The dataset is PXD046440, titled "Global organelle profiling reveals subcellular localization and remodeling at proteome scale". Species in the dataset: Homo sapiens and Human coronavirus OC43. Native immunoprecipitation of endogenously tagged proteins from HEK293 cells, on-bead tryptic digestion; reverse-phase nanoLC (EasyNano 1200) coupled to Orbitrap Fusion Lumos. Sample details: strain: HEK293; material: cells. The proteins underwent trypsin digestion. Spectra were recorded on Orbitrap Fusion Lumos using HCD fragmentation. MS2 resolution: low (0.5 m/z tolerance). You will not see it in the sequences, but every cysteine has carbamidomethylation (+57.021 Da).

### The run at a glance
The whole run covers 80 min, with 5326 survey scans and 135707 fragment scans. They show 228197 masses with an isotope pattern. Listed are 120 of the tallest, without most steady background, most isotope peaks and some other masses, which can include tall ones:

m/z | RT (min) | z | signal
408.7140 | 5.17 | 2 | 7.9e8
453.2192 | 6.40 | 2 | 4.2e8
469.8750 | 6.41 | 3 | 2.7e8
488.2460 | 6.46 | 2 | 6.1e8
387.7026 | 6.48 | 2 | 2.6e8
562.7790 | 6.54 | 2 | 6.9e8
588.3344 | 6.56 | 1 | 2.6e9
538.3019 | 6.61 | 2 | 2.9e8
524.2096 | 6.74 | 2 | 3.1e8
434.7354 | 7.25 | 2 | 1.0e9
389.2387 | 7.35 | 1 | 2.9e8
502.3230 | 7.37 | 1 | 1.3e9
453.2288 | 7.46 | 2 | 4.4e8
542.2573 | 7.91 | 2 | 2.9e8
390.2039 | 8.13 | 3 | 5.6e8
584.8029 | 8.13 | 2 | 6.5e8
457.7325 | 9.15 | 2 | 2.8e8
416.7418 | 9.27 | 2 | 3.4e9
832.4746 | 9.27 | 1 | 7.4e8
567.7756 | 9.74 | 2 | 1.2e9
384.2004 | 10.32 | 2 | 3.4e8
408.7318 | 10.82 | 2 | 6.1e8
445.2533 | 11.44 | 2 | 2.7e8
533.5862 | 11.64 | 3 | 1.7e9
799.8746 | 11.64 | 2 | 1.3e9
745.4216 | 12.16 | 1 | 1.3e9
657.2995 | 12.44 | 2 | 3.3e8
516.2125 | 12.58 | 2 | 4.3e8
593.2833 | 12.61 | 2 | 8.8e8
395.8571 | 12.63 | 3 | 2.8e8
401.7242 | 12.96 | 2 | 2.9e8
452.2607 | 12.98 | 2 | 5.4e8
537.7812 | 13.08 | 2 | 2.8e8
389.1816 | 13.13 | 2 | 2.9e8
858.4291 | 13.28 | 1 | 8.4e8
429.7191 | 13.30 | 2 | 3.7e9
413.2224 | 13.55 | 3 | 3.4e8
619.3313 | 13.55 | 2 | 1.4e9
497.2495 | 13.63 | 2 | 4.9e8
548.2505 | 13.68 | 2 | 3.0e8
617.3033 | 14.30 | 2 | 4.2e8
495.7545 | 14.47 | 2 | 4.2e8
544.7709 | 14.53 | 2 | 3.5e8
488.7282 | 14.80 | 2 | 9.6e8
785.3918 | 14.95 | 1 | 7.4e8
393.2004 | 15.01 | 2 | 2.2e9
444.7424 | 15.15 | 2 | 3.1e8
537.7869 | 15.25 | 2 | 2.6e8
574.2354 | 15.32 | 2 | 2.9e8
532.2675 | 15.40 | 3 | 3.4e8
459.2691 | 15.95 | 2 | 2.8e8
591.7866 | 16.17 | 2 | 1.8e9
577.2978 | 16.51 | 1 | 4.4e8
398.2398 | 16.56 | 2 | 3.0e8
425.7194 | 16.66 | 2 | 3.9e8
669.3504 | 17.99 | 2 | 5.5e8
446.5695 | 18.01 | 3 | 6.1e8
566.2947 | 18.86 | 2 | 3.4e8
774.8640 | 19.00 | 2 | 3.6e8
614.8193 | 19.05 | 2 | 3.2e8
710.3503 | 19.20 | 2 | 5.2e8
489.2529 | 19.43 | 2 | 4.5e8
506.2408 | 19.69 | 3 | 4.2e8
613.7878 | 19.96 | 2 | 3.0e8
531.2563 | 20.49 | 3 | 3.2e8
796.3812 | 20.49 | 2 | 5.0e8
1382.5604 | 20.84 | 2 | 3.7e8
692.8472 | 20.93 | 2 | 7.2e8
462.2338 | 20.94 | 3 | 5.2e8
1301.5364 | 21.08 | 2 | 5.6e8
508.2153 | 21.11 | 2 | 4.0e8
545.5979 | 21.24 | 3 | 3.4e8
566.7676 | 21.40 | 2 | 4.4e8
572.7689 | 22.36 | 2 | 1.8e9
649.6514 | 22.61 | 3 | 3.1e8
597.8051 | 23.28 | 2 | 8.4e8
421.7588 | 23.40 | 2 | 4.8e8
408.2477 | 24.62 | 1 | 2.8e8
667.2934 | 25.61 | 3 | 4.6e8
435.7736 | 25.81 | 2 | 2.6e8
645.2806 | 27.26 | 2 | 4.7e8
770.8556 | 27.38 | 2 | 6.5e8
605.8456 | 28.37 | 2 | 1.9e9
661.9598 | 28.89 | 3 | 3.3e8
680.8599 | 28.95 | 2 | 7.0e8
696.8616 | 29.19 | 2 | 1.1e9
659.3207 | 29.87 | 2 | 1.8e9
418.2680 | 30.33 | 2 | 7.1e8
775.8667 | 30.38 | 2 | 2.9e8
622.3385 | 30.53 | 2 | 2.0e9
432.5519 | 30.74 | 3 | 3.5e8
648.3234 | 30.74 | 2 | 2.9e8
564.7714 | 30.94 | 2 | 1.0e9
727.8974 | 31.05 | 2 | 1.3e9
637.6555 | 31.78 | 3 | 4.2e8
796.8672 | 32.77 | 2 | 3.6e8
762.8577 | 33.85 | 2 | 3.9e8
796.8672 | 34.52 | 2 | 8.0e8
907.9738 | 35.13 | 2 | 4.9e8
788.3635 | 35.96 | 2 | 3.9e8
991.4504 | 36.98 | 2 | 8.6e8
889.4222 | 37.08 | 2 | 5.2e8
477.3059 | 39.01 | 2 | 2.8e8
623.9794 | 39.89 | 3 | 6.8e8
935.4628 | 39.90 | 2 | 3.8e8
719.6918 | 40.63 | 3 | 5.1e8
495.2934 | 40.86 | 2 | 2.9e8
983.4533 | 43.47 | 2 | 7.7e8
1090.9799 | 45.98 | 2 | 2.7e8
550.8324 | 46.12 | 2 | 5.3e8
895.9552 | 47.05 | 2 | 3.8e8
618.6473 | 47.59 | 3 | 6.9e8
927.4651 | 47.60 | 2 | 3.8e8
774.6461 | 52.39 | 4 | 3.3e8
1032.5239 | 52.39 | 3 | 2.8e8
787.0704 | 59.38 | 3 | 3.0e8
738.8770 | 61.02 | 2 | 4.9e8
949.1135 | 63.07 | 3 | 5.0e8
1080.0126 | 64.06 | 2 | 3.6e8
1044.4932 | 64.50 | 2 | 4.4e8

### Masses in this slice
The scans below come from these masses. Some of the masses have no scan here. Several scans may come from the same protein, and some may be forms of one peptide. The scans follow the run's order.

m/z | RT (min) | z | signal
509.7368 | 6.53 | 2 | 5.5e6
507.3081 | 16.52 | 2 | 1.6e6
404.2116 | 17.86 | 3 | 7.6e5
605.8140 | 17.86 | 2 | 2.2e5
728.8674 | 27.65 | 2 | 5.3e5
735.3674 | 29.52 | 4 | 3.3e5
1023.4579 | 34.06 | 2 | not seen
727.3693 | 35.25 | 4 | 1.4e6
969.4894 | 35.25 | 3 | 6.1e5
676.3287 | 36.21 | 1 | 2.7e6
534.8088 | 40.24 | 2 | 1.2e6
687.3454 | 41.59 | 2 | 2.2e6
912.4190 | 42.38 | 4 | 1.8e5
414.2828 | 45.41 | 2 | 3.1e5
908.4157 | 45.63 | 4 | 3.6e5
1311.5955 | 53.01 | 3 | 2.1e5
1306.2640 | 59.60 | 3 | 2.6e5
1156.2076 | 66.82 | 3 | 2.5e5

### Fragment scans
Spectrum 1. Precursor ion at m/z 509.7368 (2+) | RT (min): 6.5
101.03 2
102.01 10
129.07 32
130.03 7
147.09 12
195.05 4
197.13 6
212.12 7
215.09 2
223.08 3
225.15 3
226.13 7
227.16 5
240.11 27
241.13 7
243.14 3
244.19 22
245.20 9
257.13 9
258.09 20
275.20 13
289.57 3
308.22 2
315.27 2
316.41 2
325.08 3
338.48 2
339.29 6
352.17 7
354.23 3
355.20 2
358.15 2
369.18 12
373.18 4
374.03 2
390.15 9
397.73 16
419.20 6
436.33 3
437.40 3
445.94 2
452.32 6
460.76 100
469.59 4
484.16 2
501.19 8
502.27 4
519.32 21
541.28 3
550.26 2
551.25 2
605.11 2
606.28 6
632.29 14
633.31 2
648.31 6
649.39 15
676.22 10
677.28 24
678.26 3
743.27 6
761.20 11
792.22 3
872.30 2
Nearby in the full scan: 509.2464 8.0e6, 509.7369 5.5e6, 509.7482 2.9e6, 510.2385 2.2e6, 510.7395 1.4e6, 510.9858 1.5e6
Peptide matches:
  EQEIEDQK - 99%
Peak labels:
101.03 2 ?
102.01 10 a1
129.07 32 y1-H2O
130.03 7 ?
147.09 12 y1
195.05 4 ?
197.13 6 ?
212.12 7 ?
215.09 2 ?
223.08 3 ?
225.15 3 ?
226.13 7 ?
227.16 5 ?
240.11 27 b2-H2O
241.13 7 ?
243.14 3 ?
244.19 22 ?
245.20 9 ?
257.13 9 y2-H2O
258.09 20 b2
275.20 13 y2
289.57 3 ?
308.22 2 ?
315.27 2 ?
316.41 2 ?
325.08 3 ?
338.48 2 ?
339.29 6 ?
352.17 7 ?
354.23 3 ?
355.20 2 ?
358.15 2 ?
369.18 12 b3-H2O
373.18 4 y3-NH3
374.03 2 ?
390.15 9 y3
397.73 16 ?
419.20 6 ?
436.33 3 ?
437.40 3 ?
445.94 2 ?
452.32 6 ?
460.76 100 ?
469.59 4 ?
484.16 2 ?
501.19 8 ?
502.27 4 ?
519.32 21 y4
541.28 3 ?
550.26 2 ?
551.25 2 ?
605.11 2 ?
606.28 6 ?
632.29 14 y5
633.31 2 y5 iso1
648.31 6 ?
649.39 15 ?
676.22 10 ?
677.28 24 ?
678.26 3 ?
743.27 6 y6-H2O
761.20 11 ?
792.22 3 ?
872.30 2 b7

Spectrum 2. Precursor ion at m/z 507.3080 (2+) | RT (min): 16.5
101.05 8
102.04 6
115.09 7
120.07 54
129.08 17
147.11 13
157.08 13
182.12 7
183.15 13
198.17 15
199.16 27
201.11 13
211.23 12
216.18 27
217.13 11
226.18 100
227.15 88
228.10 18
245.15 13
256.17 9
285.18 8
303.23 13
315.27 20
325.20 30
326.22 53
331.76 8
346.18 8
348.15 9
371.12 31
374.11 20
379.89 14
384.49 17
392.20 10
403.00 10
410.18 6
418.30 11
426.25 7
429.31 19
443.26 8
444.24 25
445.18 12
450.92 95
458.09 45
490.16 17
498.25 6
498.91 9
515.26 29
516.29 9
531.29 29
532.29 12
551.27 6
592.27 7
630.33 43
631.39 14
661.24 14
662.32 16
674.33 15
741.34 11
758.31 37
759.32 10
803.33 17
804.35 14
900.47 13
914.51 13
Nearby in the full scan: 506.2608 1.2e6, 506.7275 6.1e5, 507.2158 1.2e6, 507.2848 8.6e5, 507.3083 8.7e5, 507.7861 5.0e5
Peptide matches:
  VGVQVLDRK - 99%
Peak labels:
101.05 8 ?
102.04 6 ?
115.09 7 ?
120.07 54 ?
129.08 17 a2 or y1-H2O
147.11 13 y1
157.08 13 b2
182.12 7 ?
183.15 13 ?
198.17 15 ?
199.16 27 ?
201.11 13 ?
211.23 12 ?
216.18 27 ?
217.13 11 ?
226.18 100 ?
227.15 88 ?
228.10 18 ?
245.15 13 ?
256.17 9 b3
285.18 8 y2-H2O
303.23 13 y2
315.27 20 ?
325.20 30 ?
326.22 53 ?
331.76 8 ?
346.18 8 ?
348.15 9 ?
371.12 31 ?
374.11 20 ?
379.89 14 y6^2+
384.49 17 ?
392.20 10 ?
403.00 10 ?
410.18 6 ?
418.30 11 y3
426.25 7 ?
429.31 19 y7^2+
443.26 8 ?
444.24 25 ?
445.18 12 ?
450.92 95 ?
458.09 45 y8^2+
490.16 17 ?
498.25 6 prec-H2O^2+
498.91 9 ?
515.26 29 ?
516.29 9 ?
531.29 29 y4
532.29 12 y4 iso1
551.27 6 ?
592.27 7 ?
630.33 43 y5
631.39 14 y5 iso1
661.24 14 ?
662.32 16 ?
674.33 15 ?
741.34 11 y6-NH3
758.31 37 y6
759.32 10 y6 iso1
803.33 17 ?
804.35 14 ?
900.47 13 ?
914.51 13 y8

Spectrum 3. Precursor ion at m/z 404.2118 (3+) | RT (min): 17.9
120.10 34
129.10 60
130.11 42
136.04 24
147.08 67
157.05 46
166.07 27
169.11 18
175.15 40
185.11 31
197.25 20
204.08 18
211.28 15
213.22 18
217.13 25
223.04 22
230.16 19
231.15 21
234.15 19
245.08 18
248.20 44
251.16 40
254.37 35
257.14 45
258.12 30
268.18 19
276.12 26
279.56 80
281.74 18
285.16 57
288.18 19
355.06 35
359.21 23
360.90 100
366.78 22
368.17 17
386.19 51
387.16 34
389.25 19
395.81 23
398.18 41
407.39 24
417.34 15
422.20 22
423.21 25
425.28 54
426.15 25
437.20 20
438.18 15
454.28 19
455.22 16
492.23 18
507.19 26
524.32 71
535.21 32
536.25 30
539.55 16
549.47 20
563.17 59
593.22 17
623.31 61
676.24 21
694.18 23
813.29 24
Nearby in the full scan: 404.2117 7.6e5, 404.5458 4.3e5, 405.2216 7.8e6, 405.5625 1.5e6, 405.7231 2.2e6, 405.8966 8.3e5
Peptide matches:
  IHFHIADETK - 99%
Peak labels:
120.10 34 F immonium
129.10 60 y1-H2O
130.11 42 ?
136.04 24 ?
147.08 67 y1
157.05 46 ?
166.07 27 ?
169.11 18 ?
175.15 40 ?
185.11 31 ?
197.25 20 ?
204.08 18 ?
211.28 15 ?
213.22 18 ?
217.13 25 ?
223.04 22 a2
230.16 19 y2-H2O
231.15 21 ?
234.15 19 ?
245.08 18 ?
248.20 44 y2
251.16 40 b2
254.37 35 ?
257.14 45 ?
258.12 30 ?
268.18 19 b4^2+
276.12 26 ?
279.56 80 ?
281.74 18 ?
285.16 57 ?
288.18 19 ?
355.06 35 ?
359.21 23 y3-H2O
360.90 100 ?
366.78 22 ?
368.17 17 ?
386.19 51 ?
387.16 34 ?
389.25 19 ?
395.81 23 ?
398.18 41 ?
407.39 24 y7^2+
417.34 15 ?
422.20 22 ?
423.21 25 ?
425.28 54 ?
426.15 25 ?
437.20 20 ?
438.18 15 ?
454.28 19 ?
455.22 16 ?
492.23 18 y4
507.19 26 ?
524.32 71 ?
535.21 32 b4
536.25 30 ?
539.55 16 ?
549.47 20 y9^2+
563.17 59 y5
593.22 17 ?
623.31 61 ?
676.24 21 y6
694.18 23 ?
813.29 24 y7

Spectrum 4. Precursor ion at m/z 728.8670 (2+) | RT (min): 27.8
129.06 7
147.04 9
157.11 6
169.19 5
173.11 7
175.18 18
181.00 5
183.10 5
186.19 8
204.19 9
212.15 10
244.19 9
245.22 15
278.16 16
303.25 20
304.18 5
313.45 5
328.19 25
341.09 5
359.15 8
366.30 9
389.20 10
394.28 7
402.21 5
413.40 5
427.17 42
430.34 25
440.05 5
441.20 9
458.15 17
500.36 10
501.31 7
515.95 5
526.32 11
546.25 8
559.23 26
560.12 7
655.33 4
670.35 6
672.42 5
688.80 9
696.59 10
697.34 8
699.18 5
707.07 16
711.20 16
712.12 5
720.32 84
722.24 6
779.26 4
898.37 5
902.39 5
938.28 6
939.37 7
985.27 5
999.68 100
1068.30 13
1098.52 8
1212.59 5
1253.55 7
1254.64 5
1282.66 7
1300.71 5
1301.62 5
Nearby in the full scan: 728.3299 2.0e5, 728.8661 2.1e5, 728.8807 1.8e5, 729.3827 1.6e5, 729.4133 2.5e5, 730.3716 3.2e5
Peptide matches:
  M(+15.99)PNVPNTQPAIMK - 99%
Peak labels:
129.06 7 y1-H2O
147.04 9 y1
157.11 6 ?
169.19 5 ?
173.11 7 ?
175.18 18 ?
181.00 5 ?
183.10 5 ?
186.19 8 ?
204.19 9 ?
212.15 10 ?
244.19 9 ?
245.22 15 b2
278.16 16 y2
303.25 20 ?
304.18 5 ?
313.45 5 ?
328.19 25 ?
341.09 5 b3-H2O
359.15 8 b3
366.30 9 ?
389.20 10 ?
394.28 7 ?
402.21 5 ?
413.40 5 ?
427.17 42 ?
430.34 25 a4
440.05 5 b4-H2O
441.20 9 b4-NH3
458.15 17 b4
500.36 10 y9^2+
501.31 7 ?
515.95 5 ?
526.32 11 ?
546.25 8 ?
559.23 26 y5
560.12 7 y5 iso1
655.33 4 y12^2+
670.35 6 y6-NH3
672.42 5 ?
688.80 9 ?
696.59 10 ?
697.34 8 ?
699.18 5 ?
707.07 16 ?
711.20 16 ?
712.12 5 ?
720.32 84 prec-H2O^2+
722.24 6 ?
779.26 4 ?
898.37 5 b8
902.39 5 y8
938.28 6 ?
939.37 7 ?
985.27 5 ?
999.68 100 y9
1068.30 13 ?
1098.52 8 y10
1212.59 5 y11
1253.55 7 ?
1254.64 5 ?
1282.66 7 a12
1300.71 5 ?
1301.62 5 ?

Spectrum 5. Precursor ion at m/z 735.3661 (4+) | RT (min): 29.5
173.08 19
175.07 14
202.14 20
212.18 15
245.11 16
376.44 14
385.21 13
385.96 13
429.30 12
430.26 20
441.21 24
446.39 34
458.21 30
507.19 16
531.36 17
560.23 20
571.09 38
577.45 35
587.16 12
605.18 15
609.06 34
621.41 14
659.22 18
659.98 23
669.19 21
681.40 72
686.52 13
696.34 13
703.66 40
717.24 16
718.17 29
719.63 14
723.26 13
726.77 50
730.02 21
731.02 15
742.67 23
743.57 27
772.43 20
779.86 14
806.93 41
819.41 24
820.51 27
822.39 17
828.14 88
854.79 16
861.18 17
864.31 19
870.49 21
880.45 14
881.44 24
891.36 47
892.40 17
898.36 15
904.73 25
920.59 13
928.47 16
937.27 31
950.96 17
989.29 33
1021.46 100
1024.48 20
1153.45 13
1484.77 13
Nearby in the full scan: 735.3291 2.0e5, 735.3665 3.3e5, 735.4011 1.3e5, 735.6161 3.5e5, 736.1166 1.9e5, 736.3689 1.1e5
Against scan 4, this peptide measures about 1481.72 Da heavier. The peaks in common include that scan's b2, b4 and b8.
Peptide matches:
  M(+15.99)PNVPNTQPAIM(+15.99)KPTEEHPAYTQIAK - 99%
Peak labels:
173.08 19 ?
175.07 14 ?
202.14 20 ?
212.18 15 ?
245.11 16 b2
376.44 14 ?
385.21 13 ?
385.96 13 ?
429.30 12 ?
430.26 20 a4
441.21 24 b4-NH3 or y4-H2O
446.39 34 y8^2+
458.21 30 b4
507.19 16 ?
531.36 17 ?
560.23 20 y5
571.09 38 ?
577.45 35 ?
587.16 12 ?
605.18 15 ?
609.06 34 ?
621.41 14 ?
659.22 18 ?
659.98 23 ?
669.19 21 b6
681.40 72 y18^3+
686.52 13 ?
696.34 13 ?
703.66 40 ?
717.24 16 ?
718.17 29 ?
719.63 14 ?
723.26 13 y6
726.77 50 ?
730.02 21 ?
731.02 15 ?
742.67 23 ?
743.57 27 ?
772.43 20 ?
779.86 14 ?
806.93 41 y14^2+
819.41 24 ?
820.51 27 ?
822.39 17 ?
828.14 88 y22^3+
854.79 16 ?
861.18 17 ?
864.31 19 ?
870.49 21 a8 or b23^3+
880.45 14 y15^2+ or b8-H2O
881.44 24 b8-NH3
891.36 47 y8 or b16^2+
892.40 17 ?
898.36 15 b8
904.73 25 ?
920.59 13 ?
928.47 16 ?
937.27 31 y16^2+
950.96 17 ?
989.29 33 ?
1021.46 100 y18^2+
1024.48 20 b18^2+
1153.45 13 ?
1484.77 13 y13

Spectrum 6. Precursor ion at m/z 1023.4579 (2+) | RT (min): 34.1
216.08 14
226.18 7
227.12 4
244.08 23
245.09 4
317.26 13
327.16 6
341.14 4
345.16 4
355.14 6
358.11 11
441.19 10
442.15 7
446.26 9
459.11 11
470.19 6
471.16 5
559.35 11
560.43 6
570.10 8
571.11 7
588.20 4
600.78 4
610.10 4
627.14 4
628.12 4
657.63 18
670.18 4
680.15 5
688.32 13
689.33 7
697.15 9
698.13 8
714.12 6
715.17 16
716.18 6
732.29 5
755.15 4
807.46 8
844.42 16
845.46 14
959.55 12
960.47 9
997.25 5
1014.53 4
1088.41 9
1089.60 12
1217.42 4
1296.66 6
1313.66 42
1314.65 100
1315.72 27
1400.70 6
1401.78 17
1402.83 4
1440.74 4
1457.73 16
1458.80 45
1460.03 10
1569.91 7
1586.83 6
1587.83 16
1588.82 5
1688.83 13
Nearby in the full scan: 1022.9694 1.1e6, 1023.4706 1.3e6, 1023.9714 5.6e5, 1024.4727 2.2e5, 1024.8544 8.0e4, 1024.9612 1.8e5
Peptide matches:
  NENTEGSPQ(+0.98)EDGVELEGLK - 90%
Peak labels:
216.08 14 a2
226.18 7 b2-H2O
227.12 4 ?
244.08 23 b2
245.09 4 ?
317.26 13 y3
327.16 6 ?
341.14 4 b3-NH3
345.16 4 ?
355.14 6 ?
358.11 11 b3
441.19 10 b4-H2O
442.15 7 ?
446.26 9 y4
459.11 11 b4
470.19 6 ?
471.16 5 ?
559.35 11 y5
560.43 6 ?
570.10 8 b5-H2O
571.11 7 ?
588.20 4 b5
600.78 4 ?
610.10 4 ?
627.14 4 b6-H2O
628.12 4 b6-NH3
657.63 18 ?
670.18 4 ?
680.15 5 ?
688.32 13 y6
689.33 7 y6 iso1
697.15 9 ?
698.13 8 ?
714.12 6 ?
715.17 16 b7-NH3
716.18 6 b7-NH3 iso1
732.29 5 b7
755.15 4 ?
807.46 8 ?
844.42 16 y8
845.46 14 ?
959.55 12 y9
960.47 9 y9 iso1
997.25 5 ?
1014.53 4 prec-H2O^2+
1088.41 9 y10
1089.60 12 ?
1217.42 4 ?
1296.66 6 y12-H2O
1313.66 42 ?
1314.65 100 y12
1315.72 27 y12 iso1
1400.70 6 ?
1401.78 17 y13
1402.83 4 y13 iso1
1440.74 4 y14-H2O
1457.73 16 ?
1458.80 45 y14
1460.03 10 ?
1569.91 7 ?
1586.83 6 ?
1587.83 16 y15
1588.82 5 y15 iso1
1688.83 13 y16

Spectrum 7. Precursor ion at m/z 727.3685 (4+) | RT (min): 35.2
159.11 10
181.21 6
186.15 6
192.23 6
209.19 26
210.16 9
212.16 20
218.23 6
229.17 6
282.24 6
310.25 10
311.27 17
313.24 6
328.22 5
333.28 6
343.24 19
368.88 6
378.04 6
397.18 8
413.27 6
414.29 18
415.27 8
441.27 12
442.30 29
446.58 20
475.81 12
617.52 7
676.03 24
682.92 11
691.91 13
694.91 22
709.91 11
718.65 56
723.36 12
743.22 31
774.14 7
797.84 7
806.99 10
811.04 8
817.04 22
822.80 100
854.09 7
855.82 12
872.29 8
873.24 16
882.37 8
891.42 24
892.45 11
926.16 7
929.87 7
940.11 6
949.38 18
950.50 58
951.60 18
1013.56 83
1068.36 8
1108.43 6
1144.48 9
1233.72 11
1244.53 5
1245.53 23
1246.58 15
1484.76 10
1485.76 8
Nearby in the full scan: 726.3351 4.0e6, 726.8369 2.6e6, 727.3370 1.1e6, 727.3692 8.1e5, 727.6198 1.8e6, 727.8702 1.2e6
Relative to scan 5, the neutral mass is about 31.99 Da lighter. The peaks in common include scan 5's y8^2+, y13 and y14^2+.
Peptide matches:
  MPNVPNTQPAIMKPTEEHPAYTQIAK - 99%
Peak labels:
159.11 10 ?
181.21 6 ?
186.15 6 ?
192.23 6 ?
209.19 26 ?
210.16 9 ?
212.16 20 ?
218.23 6 y2
229.17 6 b2
282.24 6 ?
310.25 10 ?
311.27 17 ?
313.24 6 y3-H2O
328.22 5 ?
333.28 6 ?
343.24 19 b3
368.88 6 ?
378.04 6 ?
397.18 8 ?
413.27 6 ?
414.29 18 a4
415.27 8 ?
441.27 12 y4-H2O
442.30 29 b4
446.58 20 y8^2+
475.81 12 ?
617.52 7 ?
676.03 24 y18^3+
682.92 11 ?
691.91 13 ?
694.91 22 ?
709.91 11 ?
718.65 56 y19^3+
723.36 12 ?
743.22 31 y13^2+
774.14 7 ?
797.84 7 ?
806.99 10 y14^2+
811.04 8 b15^2+
817.04 22 ?
822.80 100 y22^3+
854.09 7 ?
855.82 12 y23^3+
872.29 8 ?
873.24 16 ?
882.37 8 b8
891.42 24 y8
892.45 11 y8 iso1
926.16 7 y25^3+
929.87 7 ?
940.11 6 b17^2+
949.38 18 ?
950.50 58 ?
951.60 18 ?
1013.56 83 ?
1068.36 8 ?
1108.43 6 ?
1144.48 9 ?
1233.72 11 ?
1244.53 5 ?
1245.53 23 ?
1246.58 15 ?
1484.76 10 y13
1485.76 8 y13 iso1

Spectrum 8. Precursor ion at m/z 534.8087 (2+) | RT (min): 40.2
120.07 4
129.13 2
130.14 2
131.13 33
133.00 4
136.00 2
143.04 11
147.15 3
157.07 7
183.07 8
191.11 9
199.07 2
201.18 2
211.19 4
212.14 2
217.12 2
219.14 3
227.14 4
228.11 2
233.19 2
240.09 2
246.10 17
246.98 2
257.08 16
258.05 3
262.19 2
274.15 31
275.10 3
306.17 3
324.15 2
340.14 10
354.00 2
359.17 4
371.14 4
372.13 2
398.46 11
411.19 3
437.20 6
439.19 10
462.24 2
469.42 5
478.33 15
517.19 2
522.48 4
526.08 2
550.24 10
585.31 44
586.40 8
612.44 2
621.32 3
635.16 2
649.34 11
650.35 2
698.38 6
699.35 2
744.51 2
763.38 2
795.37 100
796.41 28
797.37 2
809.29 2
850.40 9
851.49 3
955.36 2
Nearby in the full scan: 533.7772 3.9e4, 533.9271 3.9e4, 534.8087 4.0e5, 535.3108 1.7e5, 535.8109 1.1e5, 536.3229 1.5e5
Peptide matches:
  ICPLPELVK - 99%
Peak labels:
120.07 4 ?
129.13 2 y1-H2O
130.14 2 ?
131.13 33 ?
133.00 4 ?
136.00 2 ?
143.04 11 ?
147.15 3 y1
157.07 7 ?
183.07 8 ?
191.11 9 ?
199.07 2 ?
201.18 2 ?
211.19 4 ?
212.14 2 ?
217.12 2 ?
219.14 3 ?
227.14 4 ?
228.11 2 ?
233.19 2 ?
240.09 2 ?
246.10 17 y2 or a2
246.98 2 ?
257.08 16 b2-NH3
258.05 3 ?
262.19 2 ?
274.15 31 b2
275.10 3 ?
306.17 3 ?
324.15 2 ?
340.14 10 ?
354.00 2 ?
359.17 4 y3
371.14 4 b3
372.13 2 ?
398.46 11 y7^2+
411.19 3 ?
437.20 6 ?
439.19 10 ?
462.24 2 ?
469.42 5 ?
478.33 15 y8^2+
517.19 2 ?
522.48 4 ?
526.08 2 ?
550.24 10 ?
585.31 44 y5
586.40 8 y5 iso1
612.44 2 ?
621.32 3 ?
635.16 2 ?
649.34 11 ?
650.35 2 ?
698.38 6 y6
699.35 2 y6 iso1
744.51 2 ?
763.38 2 ?
795.37 100 y7
796.41 28 y7 iso1
797.37 2 ?
809.29 2 ?
850.40 9 ?
851.49 3 ?
955.36 2 ?

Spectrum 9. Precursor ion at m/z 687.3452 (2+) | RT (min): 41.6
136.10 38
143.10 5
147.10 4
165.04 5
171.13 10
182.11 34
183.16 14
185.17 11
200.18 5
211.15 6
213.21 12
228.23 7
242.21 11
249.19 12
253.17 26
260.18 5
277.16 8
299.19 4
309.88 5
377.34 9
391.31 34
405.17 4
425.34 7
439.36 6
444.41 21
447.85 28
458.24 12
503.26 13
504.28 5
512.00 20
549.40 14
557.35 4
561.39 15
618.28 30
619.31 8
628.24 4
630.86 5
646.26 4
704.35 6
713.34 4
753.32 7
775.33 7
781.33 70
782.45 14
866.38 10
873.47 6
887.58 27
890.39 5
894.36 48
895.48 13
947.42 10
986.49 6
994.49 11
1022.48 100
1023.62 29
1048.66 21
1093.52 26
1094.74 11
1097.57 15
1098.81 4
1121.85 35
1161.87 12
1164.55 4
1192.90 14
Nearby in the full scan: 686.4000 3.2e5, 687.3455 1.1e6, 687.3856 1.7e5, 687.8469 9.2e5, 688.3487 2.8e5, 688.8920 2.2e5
Peptide matches:
  RSPYNYLQVAY - 99%
Peak labels:
136.10 38 Y immonium
143.10 5 ?
147.10 4 ?
165.04 5 y1-NH3
171.13 10 ?
182.11 34 y1
183.16 14 ?
185.17 11 ?
200.18 5 ?
211.15 6 ?
213.21 12 ?
228.23 7 ?
242.21 11 ?
249.19 12 ?
253.17 26 y2
260.18 5 ?
277.16 8 ?
299.19 4 ?
309.88 5 ?
377.34 9 ?
391.31 34 b6^2+
405.17 4 ?
425.34 7 ?
439.36 6 ?
444.41 21 ?
447.85 28 b7^2+
458.24 12 ?
503.26 13 ?
504.28 5 b4
512.00 20 b8^2+
549.40 14 ?
557.35 4 ?
561.39 15 b9^2+
618.28 30 b5
619.31 8 b5 iso1
628.24 4 ?
630.86 5 ?
646.26 4 ?
704.35 6 ?
713.34 4 ?
753.32 7 a6
775.33 7 ?
781.33 70 b6
782.45 14 b6 iso1
866.38 10 ?
873.47 6 ?
887.58 27 ?
890.39 5 ?
894.36 48 b7
895.48 13 b7 iso1
947.42 10 ?
986.49 6 ?
994.49 11 a8
1022.48 100 b8
1023.62 29 b8 iso1
1048.66 21 ?
1093.52 26 ?
1094.74 11 ?
1097.57 15 ?
1098.81 4 ?
1121.85 35 ?
1161.87 12 ?
1164.55 4 a10
1192.90 14 ?

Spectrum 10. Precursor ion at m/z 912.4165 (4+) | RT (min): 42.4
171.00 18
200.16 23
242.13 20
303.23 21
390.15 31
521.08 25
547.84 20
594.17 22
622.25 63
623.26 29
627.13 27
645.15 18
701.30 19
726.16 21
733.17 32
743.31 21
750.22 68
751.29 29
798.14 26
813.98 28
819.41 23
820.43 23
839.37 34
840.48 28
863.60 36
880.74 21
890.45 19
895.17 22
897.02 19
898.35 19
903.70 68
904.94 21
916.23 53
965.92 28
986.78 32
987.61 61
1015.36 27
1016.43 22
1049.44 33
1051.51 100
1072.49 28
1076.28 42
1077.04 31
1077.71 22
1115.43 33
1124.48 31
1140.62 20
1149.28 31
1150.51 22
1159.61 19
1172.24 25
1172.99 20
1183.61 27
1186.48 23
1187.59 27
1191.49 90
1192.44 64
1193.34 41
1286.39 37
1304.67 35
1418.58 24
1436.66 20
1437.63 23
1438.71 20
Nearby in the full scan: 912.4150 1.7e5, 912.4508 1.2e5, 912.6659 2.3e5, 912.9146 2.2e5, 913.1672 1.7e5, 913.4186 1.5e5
Peptide matches:
  AVAAAHTFFVGNPEHM(+15.99)EM(+15.99)QQNLDYYQTMSGVK - 99%
Peak labels:
171.00 18 b2
200.16 23 ?
242.13 20 b3
303.23 21 y3
390.15 31 y4
521.08 25 y5 or b6
547.84 20 ?
594.17 22 a7 or b12^2+
622.25 63 y6 or b7
623.26 29 ?
627.13 27 ?
645.15 18 ?
701.30 19 ?
726.16 21 ?
733.17 32 ?
743.31 21 ?
750.22 68 y7
751.29 29 ?
798.14 26 ?
813.98 28 ?
819.41 23 b22^3+
820.43 23 ?
839.37 34 ?
840.48 28 ?
863.60 36 ?
880.74 21 ?
890.45 19 ?
895.17 22 ?
897.02 19 ?
898.35 19 b9-H2O
903.70 68 ?
904.94 21 ?
916.23 53 b9
965.92 28 ?
986.78 32 b18^2+
987.61 61 ?
1015.36 27 b10
1016.43 22 b10 iso1
1049.44 33 y17^2+
1051.51 100 ?
1072.49 28 b11
1076.28 42 y9
1077.04 31 ?
1077.71 22 ?
1115.43 33 b20^2+ or b29^3+
1124.48 31 ?
1140.62 20 ?
1149.28 31 ?
1150.51 22 ?
1159.61 19 y30^3+
1172.24 25 b21^2+
1172.99 20 ?
1183.61 27 ?
1186.48 23 b12
1187.59 27 ?
1191.49 90 y10
1192.44 64 y10 iso1
1193.34 41 ?
1286.39 37 b23^2+
1304.67 35 y11
1418.58 24 y12
1436.66 20 ?
1437.63 23 ?
1438.71 20 ?

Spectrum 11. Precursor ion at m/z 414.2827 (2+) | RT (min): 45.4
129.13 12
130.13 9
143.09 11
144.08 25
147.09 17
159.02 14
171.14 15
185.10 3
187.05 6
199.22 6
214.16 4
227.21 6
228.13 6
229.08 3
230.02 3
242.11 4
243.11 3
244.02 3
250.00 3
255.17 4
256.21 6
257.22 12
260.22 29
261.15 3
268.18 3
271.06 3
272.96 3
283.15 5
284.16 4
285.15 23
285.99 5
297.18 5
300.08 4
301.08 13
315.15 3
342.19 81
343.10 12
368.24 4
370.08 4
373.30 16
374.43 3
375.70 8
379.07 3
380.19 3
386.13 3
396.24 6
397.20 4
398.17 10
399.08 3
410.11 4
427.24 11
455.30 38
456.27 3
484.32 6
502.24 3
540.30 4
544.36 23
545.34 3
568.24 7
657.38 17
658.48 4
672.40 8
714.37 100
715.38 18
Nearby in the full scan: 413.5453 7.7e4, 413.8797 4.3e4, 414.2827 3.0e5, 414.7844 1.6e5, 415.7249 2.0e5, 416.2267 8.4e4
Peptide matches:
  ILDILLK - 80%
  none of these - 20%
Peak labels:
129.13 12 y1-H2O
130.13 9 ?
143.09 11 ?
144.08 25 ?
147.09 17 y1
159.02 14 ?
171.14 15 ?
185.10 3 ?
187.05 6 ?
199.22 6 a2
214.16 4 ?
227.21 6 b2
228.13 6 ?
229.08 3 ?
230.02 3 ?
242.11 4 ?
243.11 3 ?
244.02 3 ?
250.00 3 ?
255.17 4 ?
256.21 6 ?
257.22 12 ?
260.22 29 y2
261.15 3 ?
268.18 3 ?
271.06 3 ?
272.96 3 ?
283.15 5 ?
284.16 4 ?
285.15 23 ?
285.99 5 ?
297.18 5 ?
300.08 4 ?
301.08 13 ?
315.15 3 ?
342.19 81 b3
343.10 12 ?
368.24 4 ?
370.08 4 ?
373.30 16 y3
374.43 3 y3 iso1
375.70 8 ?
379.07 3 ?
380.19 3 ?
386.13 3 ?
396.24 6 ?
397.20 4 ?
398.17 10 ?
399.08 3 ?
410.11 4 ?
427.24 11 a4
455.30 38 b4
456.27 3 b4 iso1
484.32 6 ?
502.24 3 ?
540.30 4 ?
544.36 23 ?
545.34 3 ?
568.24 7 ?
657.38 17 ?
658.48 4 ?
672.40 8 ?
714.37 100 y6
715.38 18 y6 iso1

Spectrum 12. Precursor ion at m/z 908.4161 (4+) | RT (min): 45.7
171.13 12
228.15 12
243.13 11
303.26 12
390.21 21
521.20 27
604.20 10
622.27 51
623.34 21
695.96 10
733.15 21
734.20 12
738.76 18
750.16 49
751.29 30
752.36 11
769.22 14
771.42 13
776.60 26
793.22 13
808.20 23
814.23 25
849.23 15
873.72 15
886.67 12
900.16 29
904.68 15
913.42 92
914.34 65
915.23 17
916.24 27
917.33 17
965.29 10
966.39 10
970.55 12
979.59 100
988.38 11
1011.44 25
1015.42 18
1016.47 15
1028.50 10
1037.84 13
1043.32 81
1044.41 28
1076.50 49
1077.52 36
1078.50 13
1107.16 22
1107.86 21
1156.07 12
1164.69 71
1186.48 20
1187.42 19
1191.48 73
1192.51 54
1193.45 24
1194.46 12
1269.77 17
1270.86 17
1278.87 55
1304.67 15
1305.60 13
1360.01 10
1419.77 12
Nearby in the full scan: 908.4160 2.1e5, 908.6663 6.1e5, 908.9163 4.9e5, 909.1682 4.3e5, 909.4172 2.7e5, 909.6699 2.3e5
Relative to scan 10, this peptide measures about 16.00 Da lighter. Recurring here: scan 10's b10, b12, y3, y4, y7, y9, y10 and y11. Moved by the same mass, divided by the ion's charge: scan 10's b22^3+ to 814.23.
Peptide matches:
  AVAAAHTFFVGNPEHM(+15.99)EMQQNLDYYQTMSGVK - 65%
  AVAAAHTFFVGNPEHMEM(+15.99)QQNLDYYQTMSGVK - 30%
Positional isomers that this scan does not fully resolve.
Peak labels, assuming the first:
171.13 12 b2
228.15 12 y2-H2O
243.13 11 ?
303.26 12 y3
390.21 21 y4
521.20 27 y5 or b6
604.20 10 b7-H2O or y6-H2O
622.27 51 y6 or b7
623.34 21 ?
695.96 10 ?
733.15 21 ?
734.20 12 ?
738.76 18 ?
750.16 49 y7
751.29 30 y7 iso1
752.36 11 ?
769.22 14 b8
771.42 13 ?
776.60 26 b21^3+
793.22 13 ?
808.20 23 ?
814.23 25 b22^3+
849.23 15 b16^2+
873.72 15 ?
886.67 12 ?
900.16 29 ?
904.68 15 ?
913.42 92 y8
914.34 65 y8 iso1
915.23 17 ?
916.24 27 ?
917.33 17 ?
965.29 10 ?
966.39 10 ?
970.55 12 ?
979.59 100 ?
988.38 11 ?
1011.44 25 ?
1015.42 18 b10
1016.47 15 b10 iso1
1028.50 10 ?
1037.84 13 ?
1043.32 81 b19^2+
1044.41 28 ?
1076.50 49 y9
1077.52 36 y9 iso1
1078.50 13 ?
1107.16 22 b20^2+ or y28^3+
1107.86 21 ?
1156.07 12 ?
1164.69 71 ?
1186.48 20 b12
1187.42 19 ?
1191.48 73 y10
1192.51 54 y10 iso1
1193.45 24 ?
1194.46 12 ?
1269.77 17 ?
1270.86 17 ?
1278.87 55 ?
1304.67 15 y11
1305.60 13 y11 iso1
1360.01 10 b24^2+
1419.77 12 ?

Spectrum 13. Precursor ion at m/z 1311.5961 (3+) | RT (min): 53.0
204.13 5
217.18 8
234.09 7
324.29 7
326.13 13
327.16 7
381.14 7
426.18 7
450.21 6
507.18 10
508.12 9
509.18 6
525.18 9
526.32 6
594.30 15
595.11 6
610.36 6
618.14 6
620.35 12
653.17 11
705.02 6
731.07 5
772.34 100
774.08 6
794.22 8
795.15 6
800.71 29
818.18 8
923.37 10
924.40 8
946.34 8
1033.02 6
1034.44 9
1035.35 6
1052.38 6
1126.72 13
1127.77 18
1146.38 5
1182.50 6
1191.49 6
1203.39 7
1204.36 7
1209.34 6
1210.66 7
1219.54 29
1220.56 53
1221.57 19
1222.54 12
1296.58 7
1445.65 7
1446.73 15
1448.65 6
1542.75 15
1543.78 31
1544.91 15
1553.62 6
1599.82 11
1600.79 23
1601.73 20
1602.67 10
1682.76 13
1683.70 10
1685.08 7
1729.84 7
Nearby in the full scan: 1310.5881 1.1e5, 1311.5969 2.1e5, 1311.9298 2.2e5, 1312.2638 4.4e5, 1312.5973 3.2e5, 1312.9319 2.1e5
Peptide matches:
  MLFSPEEM(+15.99)DLSQEQPLDAQQGPPEPAQESLSGSESK - 75%
  M(+15.99)LFSPEEMDLSQEQPLDAQQGPPEPAQESLSGSESK - 10%
Positional isomers that this scan does not fully resolve.
Peak labels, assuming the first:
204.13 5 ?
217.18 8 a2
234.09 7 y2
324.29 7 ?
326.13 13 ?
327.16 7 ?
381.14 7 ?
426.18 7 ?
450.21 6 y4
507.18 10 y5
508.12 9 ?
509.18 6 ?
525.18 9 ?
526.32 6 ?
594.30 15 y6
595.11 6 y6 iso1
610.36 6 y12^2+
618.14 6 ?
620.35 12 ?
653.17 11 ?
705.02 6 ?
731.07 5 ?
772.34 100 y15^2+
774.08 6 ?
794.22 8 ?
795.15 6 ?
800.71 29 y16^2+
818.18 8 ?
923.37 10 y9
924.40 8 ?
946.34 8 ?
1033.02 6 ?
1034.44 9 y10-NH3
1035.35 6 y10-NH3 iso1
1052.38 6 ?
1126.72 13 y22^2+
1127.77 18 ?
1146.38 5 ?
1182.50 6 ?
1191.49 6 b10-H2O
1203.39 7 ?
1204.36 7 ?
1209.34 6 ?
1210.66 7 ?
1219.54 29 y12
1220.56 53 ?
1221.57 19 ?
1222.54 12 ?
1296.58 7 b11
1445.65 7 y14
1446.73 15 ?
1448.65 6 ?
1542.75 15 y15
1543.78 31 ?
1544.91 15 ?
1553.62 6 b13
1599.82 11 y16
1600.79 23 ?
1601.73 20 ?
1602.67 10 ?
1682.76 13 ?
1683.70 10 ?
1685.08 7 ?
1729.84 7 ?

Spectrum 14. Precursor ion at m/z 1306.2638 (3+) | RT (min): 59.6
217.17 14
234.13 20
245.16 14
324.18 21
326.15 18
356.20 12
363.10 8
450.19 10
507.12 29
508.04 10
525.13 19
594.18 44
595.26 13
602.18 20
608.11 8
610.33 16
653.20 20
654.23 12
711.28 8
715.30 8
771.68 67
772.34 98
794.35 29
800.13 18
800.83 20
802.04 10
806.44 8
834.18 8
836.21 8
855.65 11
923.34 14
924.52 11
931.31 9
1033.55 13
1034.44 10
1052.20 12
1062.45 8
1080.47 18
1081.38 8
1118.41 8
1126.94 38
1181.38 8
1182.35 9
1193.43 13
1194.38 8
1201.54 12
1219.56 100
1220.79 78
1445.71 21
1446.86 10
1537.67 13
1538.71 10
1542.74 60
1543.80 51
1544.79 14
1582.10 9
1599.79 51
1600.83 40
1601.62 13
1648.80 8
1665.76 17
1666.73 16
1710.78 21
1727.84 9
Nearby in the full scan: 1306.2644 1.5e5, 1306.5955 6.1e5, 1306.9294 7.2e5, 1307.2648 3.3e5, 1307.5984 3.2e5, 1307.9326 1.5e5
Peptide matches:
  MLFSPEEMDLSQEQPLDAQQGPPEPAQESLSGSESK - 99%
Peak labels:
217.17 14 a2
234.13 20 y2
245.16 14 b2
324.18 21 ?
326.15 18 ?
356.20 12 ?
363.10 8 y3
450.19 10 y4
507.12 29 y5
508.04 10 y5 iso1
525.13 19 ?
594.18 44 y6
595.26 13 y6 iso1
602.18 20 ?
608.11 8 ?
610.33 16 y12^2+
653.20 20 ?
654.23 12 ?
711.28 8 ?
715.30 8 ?
771.68 67 ?
772.34 98 y15^2+
794.35 29 y8
800.13 18 ?
800.83 20 ?
802.04 10 ?
806.44 8 ?
834.18 8 ?
836.21 8 ?
855.65 11 ?
923.34 14 y9
924.52 11 ?
931.31 9 ?
1033.55 13 y10-H2O
1034.44 10 ?
1052.20 12 ?
1062.45 8 b9-H2O
1080.47 18 b9
1081.38 8 b9 iso1
1118.41 8 ?
1126.94 38 y22^2+
1181.38 8 ?
1182.35 9 ?
1193.43 13 b10
1194.38 8 b10 iso1
1201.54 12 y12-H2O
1219.56 100 y12
1220.79 78 ?
1445.71 21 y14
1446.86 10 y14 iso1
1537.67 13 b13
1538.71 10 b13 iso1
1542.74 60 y15
1543.80 51 y15 iso1
1544.79 14 ?
1582.10 9 ?
1599.79 51 y16
1600.83 40 y16 iso1
1601.62 13 ?
1648.80 8 ?
1665.76 17 b14
1666.73 16 b14 iso1
1710.78 21 y17-NH3 or y32-H2O^2+
1727.84 9 y17

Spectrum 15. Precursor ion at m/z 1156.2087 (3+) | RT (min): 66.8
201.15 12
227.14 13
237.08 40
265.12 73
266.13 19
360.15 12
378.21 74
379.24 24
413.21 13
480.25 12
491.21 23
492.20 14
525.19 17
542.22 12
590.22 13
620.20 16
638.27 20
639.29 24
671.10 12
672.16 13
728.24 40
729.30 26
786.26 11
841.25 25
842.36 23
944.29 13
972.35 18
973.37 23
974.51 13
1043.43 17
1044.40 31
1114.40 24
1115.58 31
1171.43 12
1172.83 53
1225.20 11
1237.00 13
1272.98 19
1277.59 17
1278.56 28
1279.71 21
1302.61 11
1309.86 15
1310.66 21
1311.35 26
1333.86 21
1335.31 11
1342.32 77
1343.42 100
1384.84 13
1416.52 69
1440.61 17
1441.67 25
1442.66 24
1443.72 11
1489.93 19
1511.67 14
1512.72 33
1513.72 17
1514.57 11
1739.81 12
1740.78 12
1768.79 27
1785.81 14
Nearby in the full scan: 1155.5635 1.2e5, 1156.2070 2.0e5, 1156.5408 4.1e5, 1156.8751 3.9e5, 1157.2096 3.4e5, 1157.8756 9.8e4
Peptide matches:
  TYLLFFPNDEVM(+15.99)NQNLAYYAAMLGEEHTR - 99%
Peak labels:
201.15 12 ?
227.14 13 ?
237.08 40 a2
265.12 73 b2
266.13 19 ?
360.15 12 b3-H2O
378.21 74 b3
379.24 24 b3 iso1
413.21 13 y3
480.25 12 ?
491.21 23 b4
492.20 14 ?
525.19 17 y4-NH3
542.22 12 y4
590.22 13 ?
620.20 16 b5-H2O
638.27 20 b5
639.29 24 y11^2+
671.10 12 y5
672.16 13 ?
728.24 40 y6
729.30 26 ?
786.26 11 y20^3+
841.25 25 y7
842.36 23 ?
944.29 13 ?
972.35 18 y8
973.37 23 ?
974.51 13 ?
1043.43 17 y9
1044.40 31 ?
1114.40 24 y10
1115.58 31 ?
1171.43 12 ?
1172.83 53 ?
1225.20 11 ?
1237.00 13 ?
1272.98 19 ?
1277.59 17 y11
1278.56 28 ?
1279.71 21 ?
1302.61 11 ?
1309.86 15 ?
1310.66 21 ?
1311.35 26 ?
1333.86 21 ?
1335.31 11 ?
1342.32 77 ?
1343.42 100 ?
1384.84 13 ?
1416.52 69 ?
1440.61 17 y12
1441.67 25 ?
1442.66 24 ?
1443.72 11 ?
1489.93 19 ?
1511.67 14 y13
1512.72 33 ?
1513.72 17 ?
1514.57 11 ?
1739.81 12 ?
1740.78 12 ?
1768.79 27 ?
1785.81 14 ?

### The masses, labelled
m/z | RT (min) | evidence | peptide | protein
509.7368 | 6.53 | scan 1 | EQEIEDQK | SPTLC1
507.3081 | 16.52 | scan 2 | VGVQVLDRK | POGLUT2
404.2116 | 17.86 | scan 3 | IHFHIADETK | USP54
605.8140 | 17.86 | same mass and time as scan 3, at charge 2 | IHFHIADETK | USP54
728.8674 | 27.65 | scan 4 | M(+15.99)PNVPNTQPAIMK | SCAMP1
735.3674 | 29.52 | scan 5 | M(+15.99)PNVPNTQPAIM(+15.99)KPTEEHPAYTQIAK | SCAMP1
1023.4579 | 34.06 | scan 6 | NENTEGSPQ(+0.98)EDGVELEGLK | TOP2A
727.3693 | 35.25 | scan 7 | MPNVPNTQPAIMKPTEEHPAYTQIAK | SCAMP1
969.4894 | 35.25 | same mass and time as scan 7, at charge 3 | MPNVPNTQPAIMKPTEEHPAYTQIAK | SCAMP1
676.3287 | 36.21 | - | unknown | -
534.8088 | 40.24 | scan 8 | ICPLPELVK | SPTLC1
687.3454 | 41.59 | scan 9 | RSPYNYLQVAY | P3H1
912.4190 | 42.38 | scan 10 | AVAAAHTFFVGNPEHM(+15.99)EM(+15.99)QQNLDYYQTMSGVK | P3H1
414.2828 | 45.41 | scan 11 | ILDILLK (uncertain) | CAB39 (or a close relative), if the peptide is right
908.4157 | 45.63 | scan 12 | AVAAAHTFFVGNPEHM(+15.99)EMQQNLDYYQTMSGVK (site uncertain) | P3H1
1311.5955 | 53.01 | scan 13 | MLFSPEEM(+15.99)DLSQEQPLDAQQGPPEPAQESLSGSESK (site uncertain) | P3H1
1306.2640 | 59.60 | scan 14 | MLFSPEEMDLSQEQPLDAQQGPPEPAQESLSGSESK | P3H1
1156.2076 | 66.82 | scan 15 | TYLLFFPNDEVM(+15.99)NQNLAYYAAMLGEEHTR | P3H1

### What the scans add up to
- Scans 1 and 8: 2 peptides of Serine palmitoyltransferase 1 (SPTLC1, O15269). These scans cover residues 223-230 and 254-262 of its 473 residues.
- Scans 4, 5 and 7: 2 peptides of Secretory carrier-associated membrane protein 1 (SCAMP1, O15126). These scans cover residues 53-78 of its 338 residues.
- Scans 9, 10, 12, 13, 14 and 15: 4 peptides of Prolyl 3-hydroxylase 1 (P3H1, Q32P28). These scans cover residues 143-153, 162-193, 326-354 and 696-731 of its 736 residues.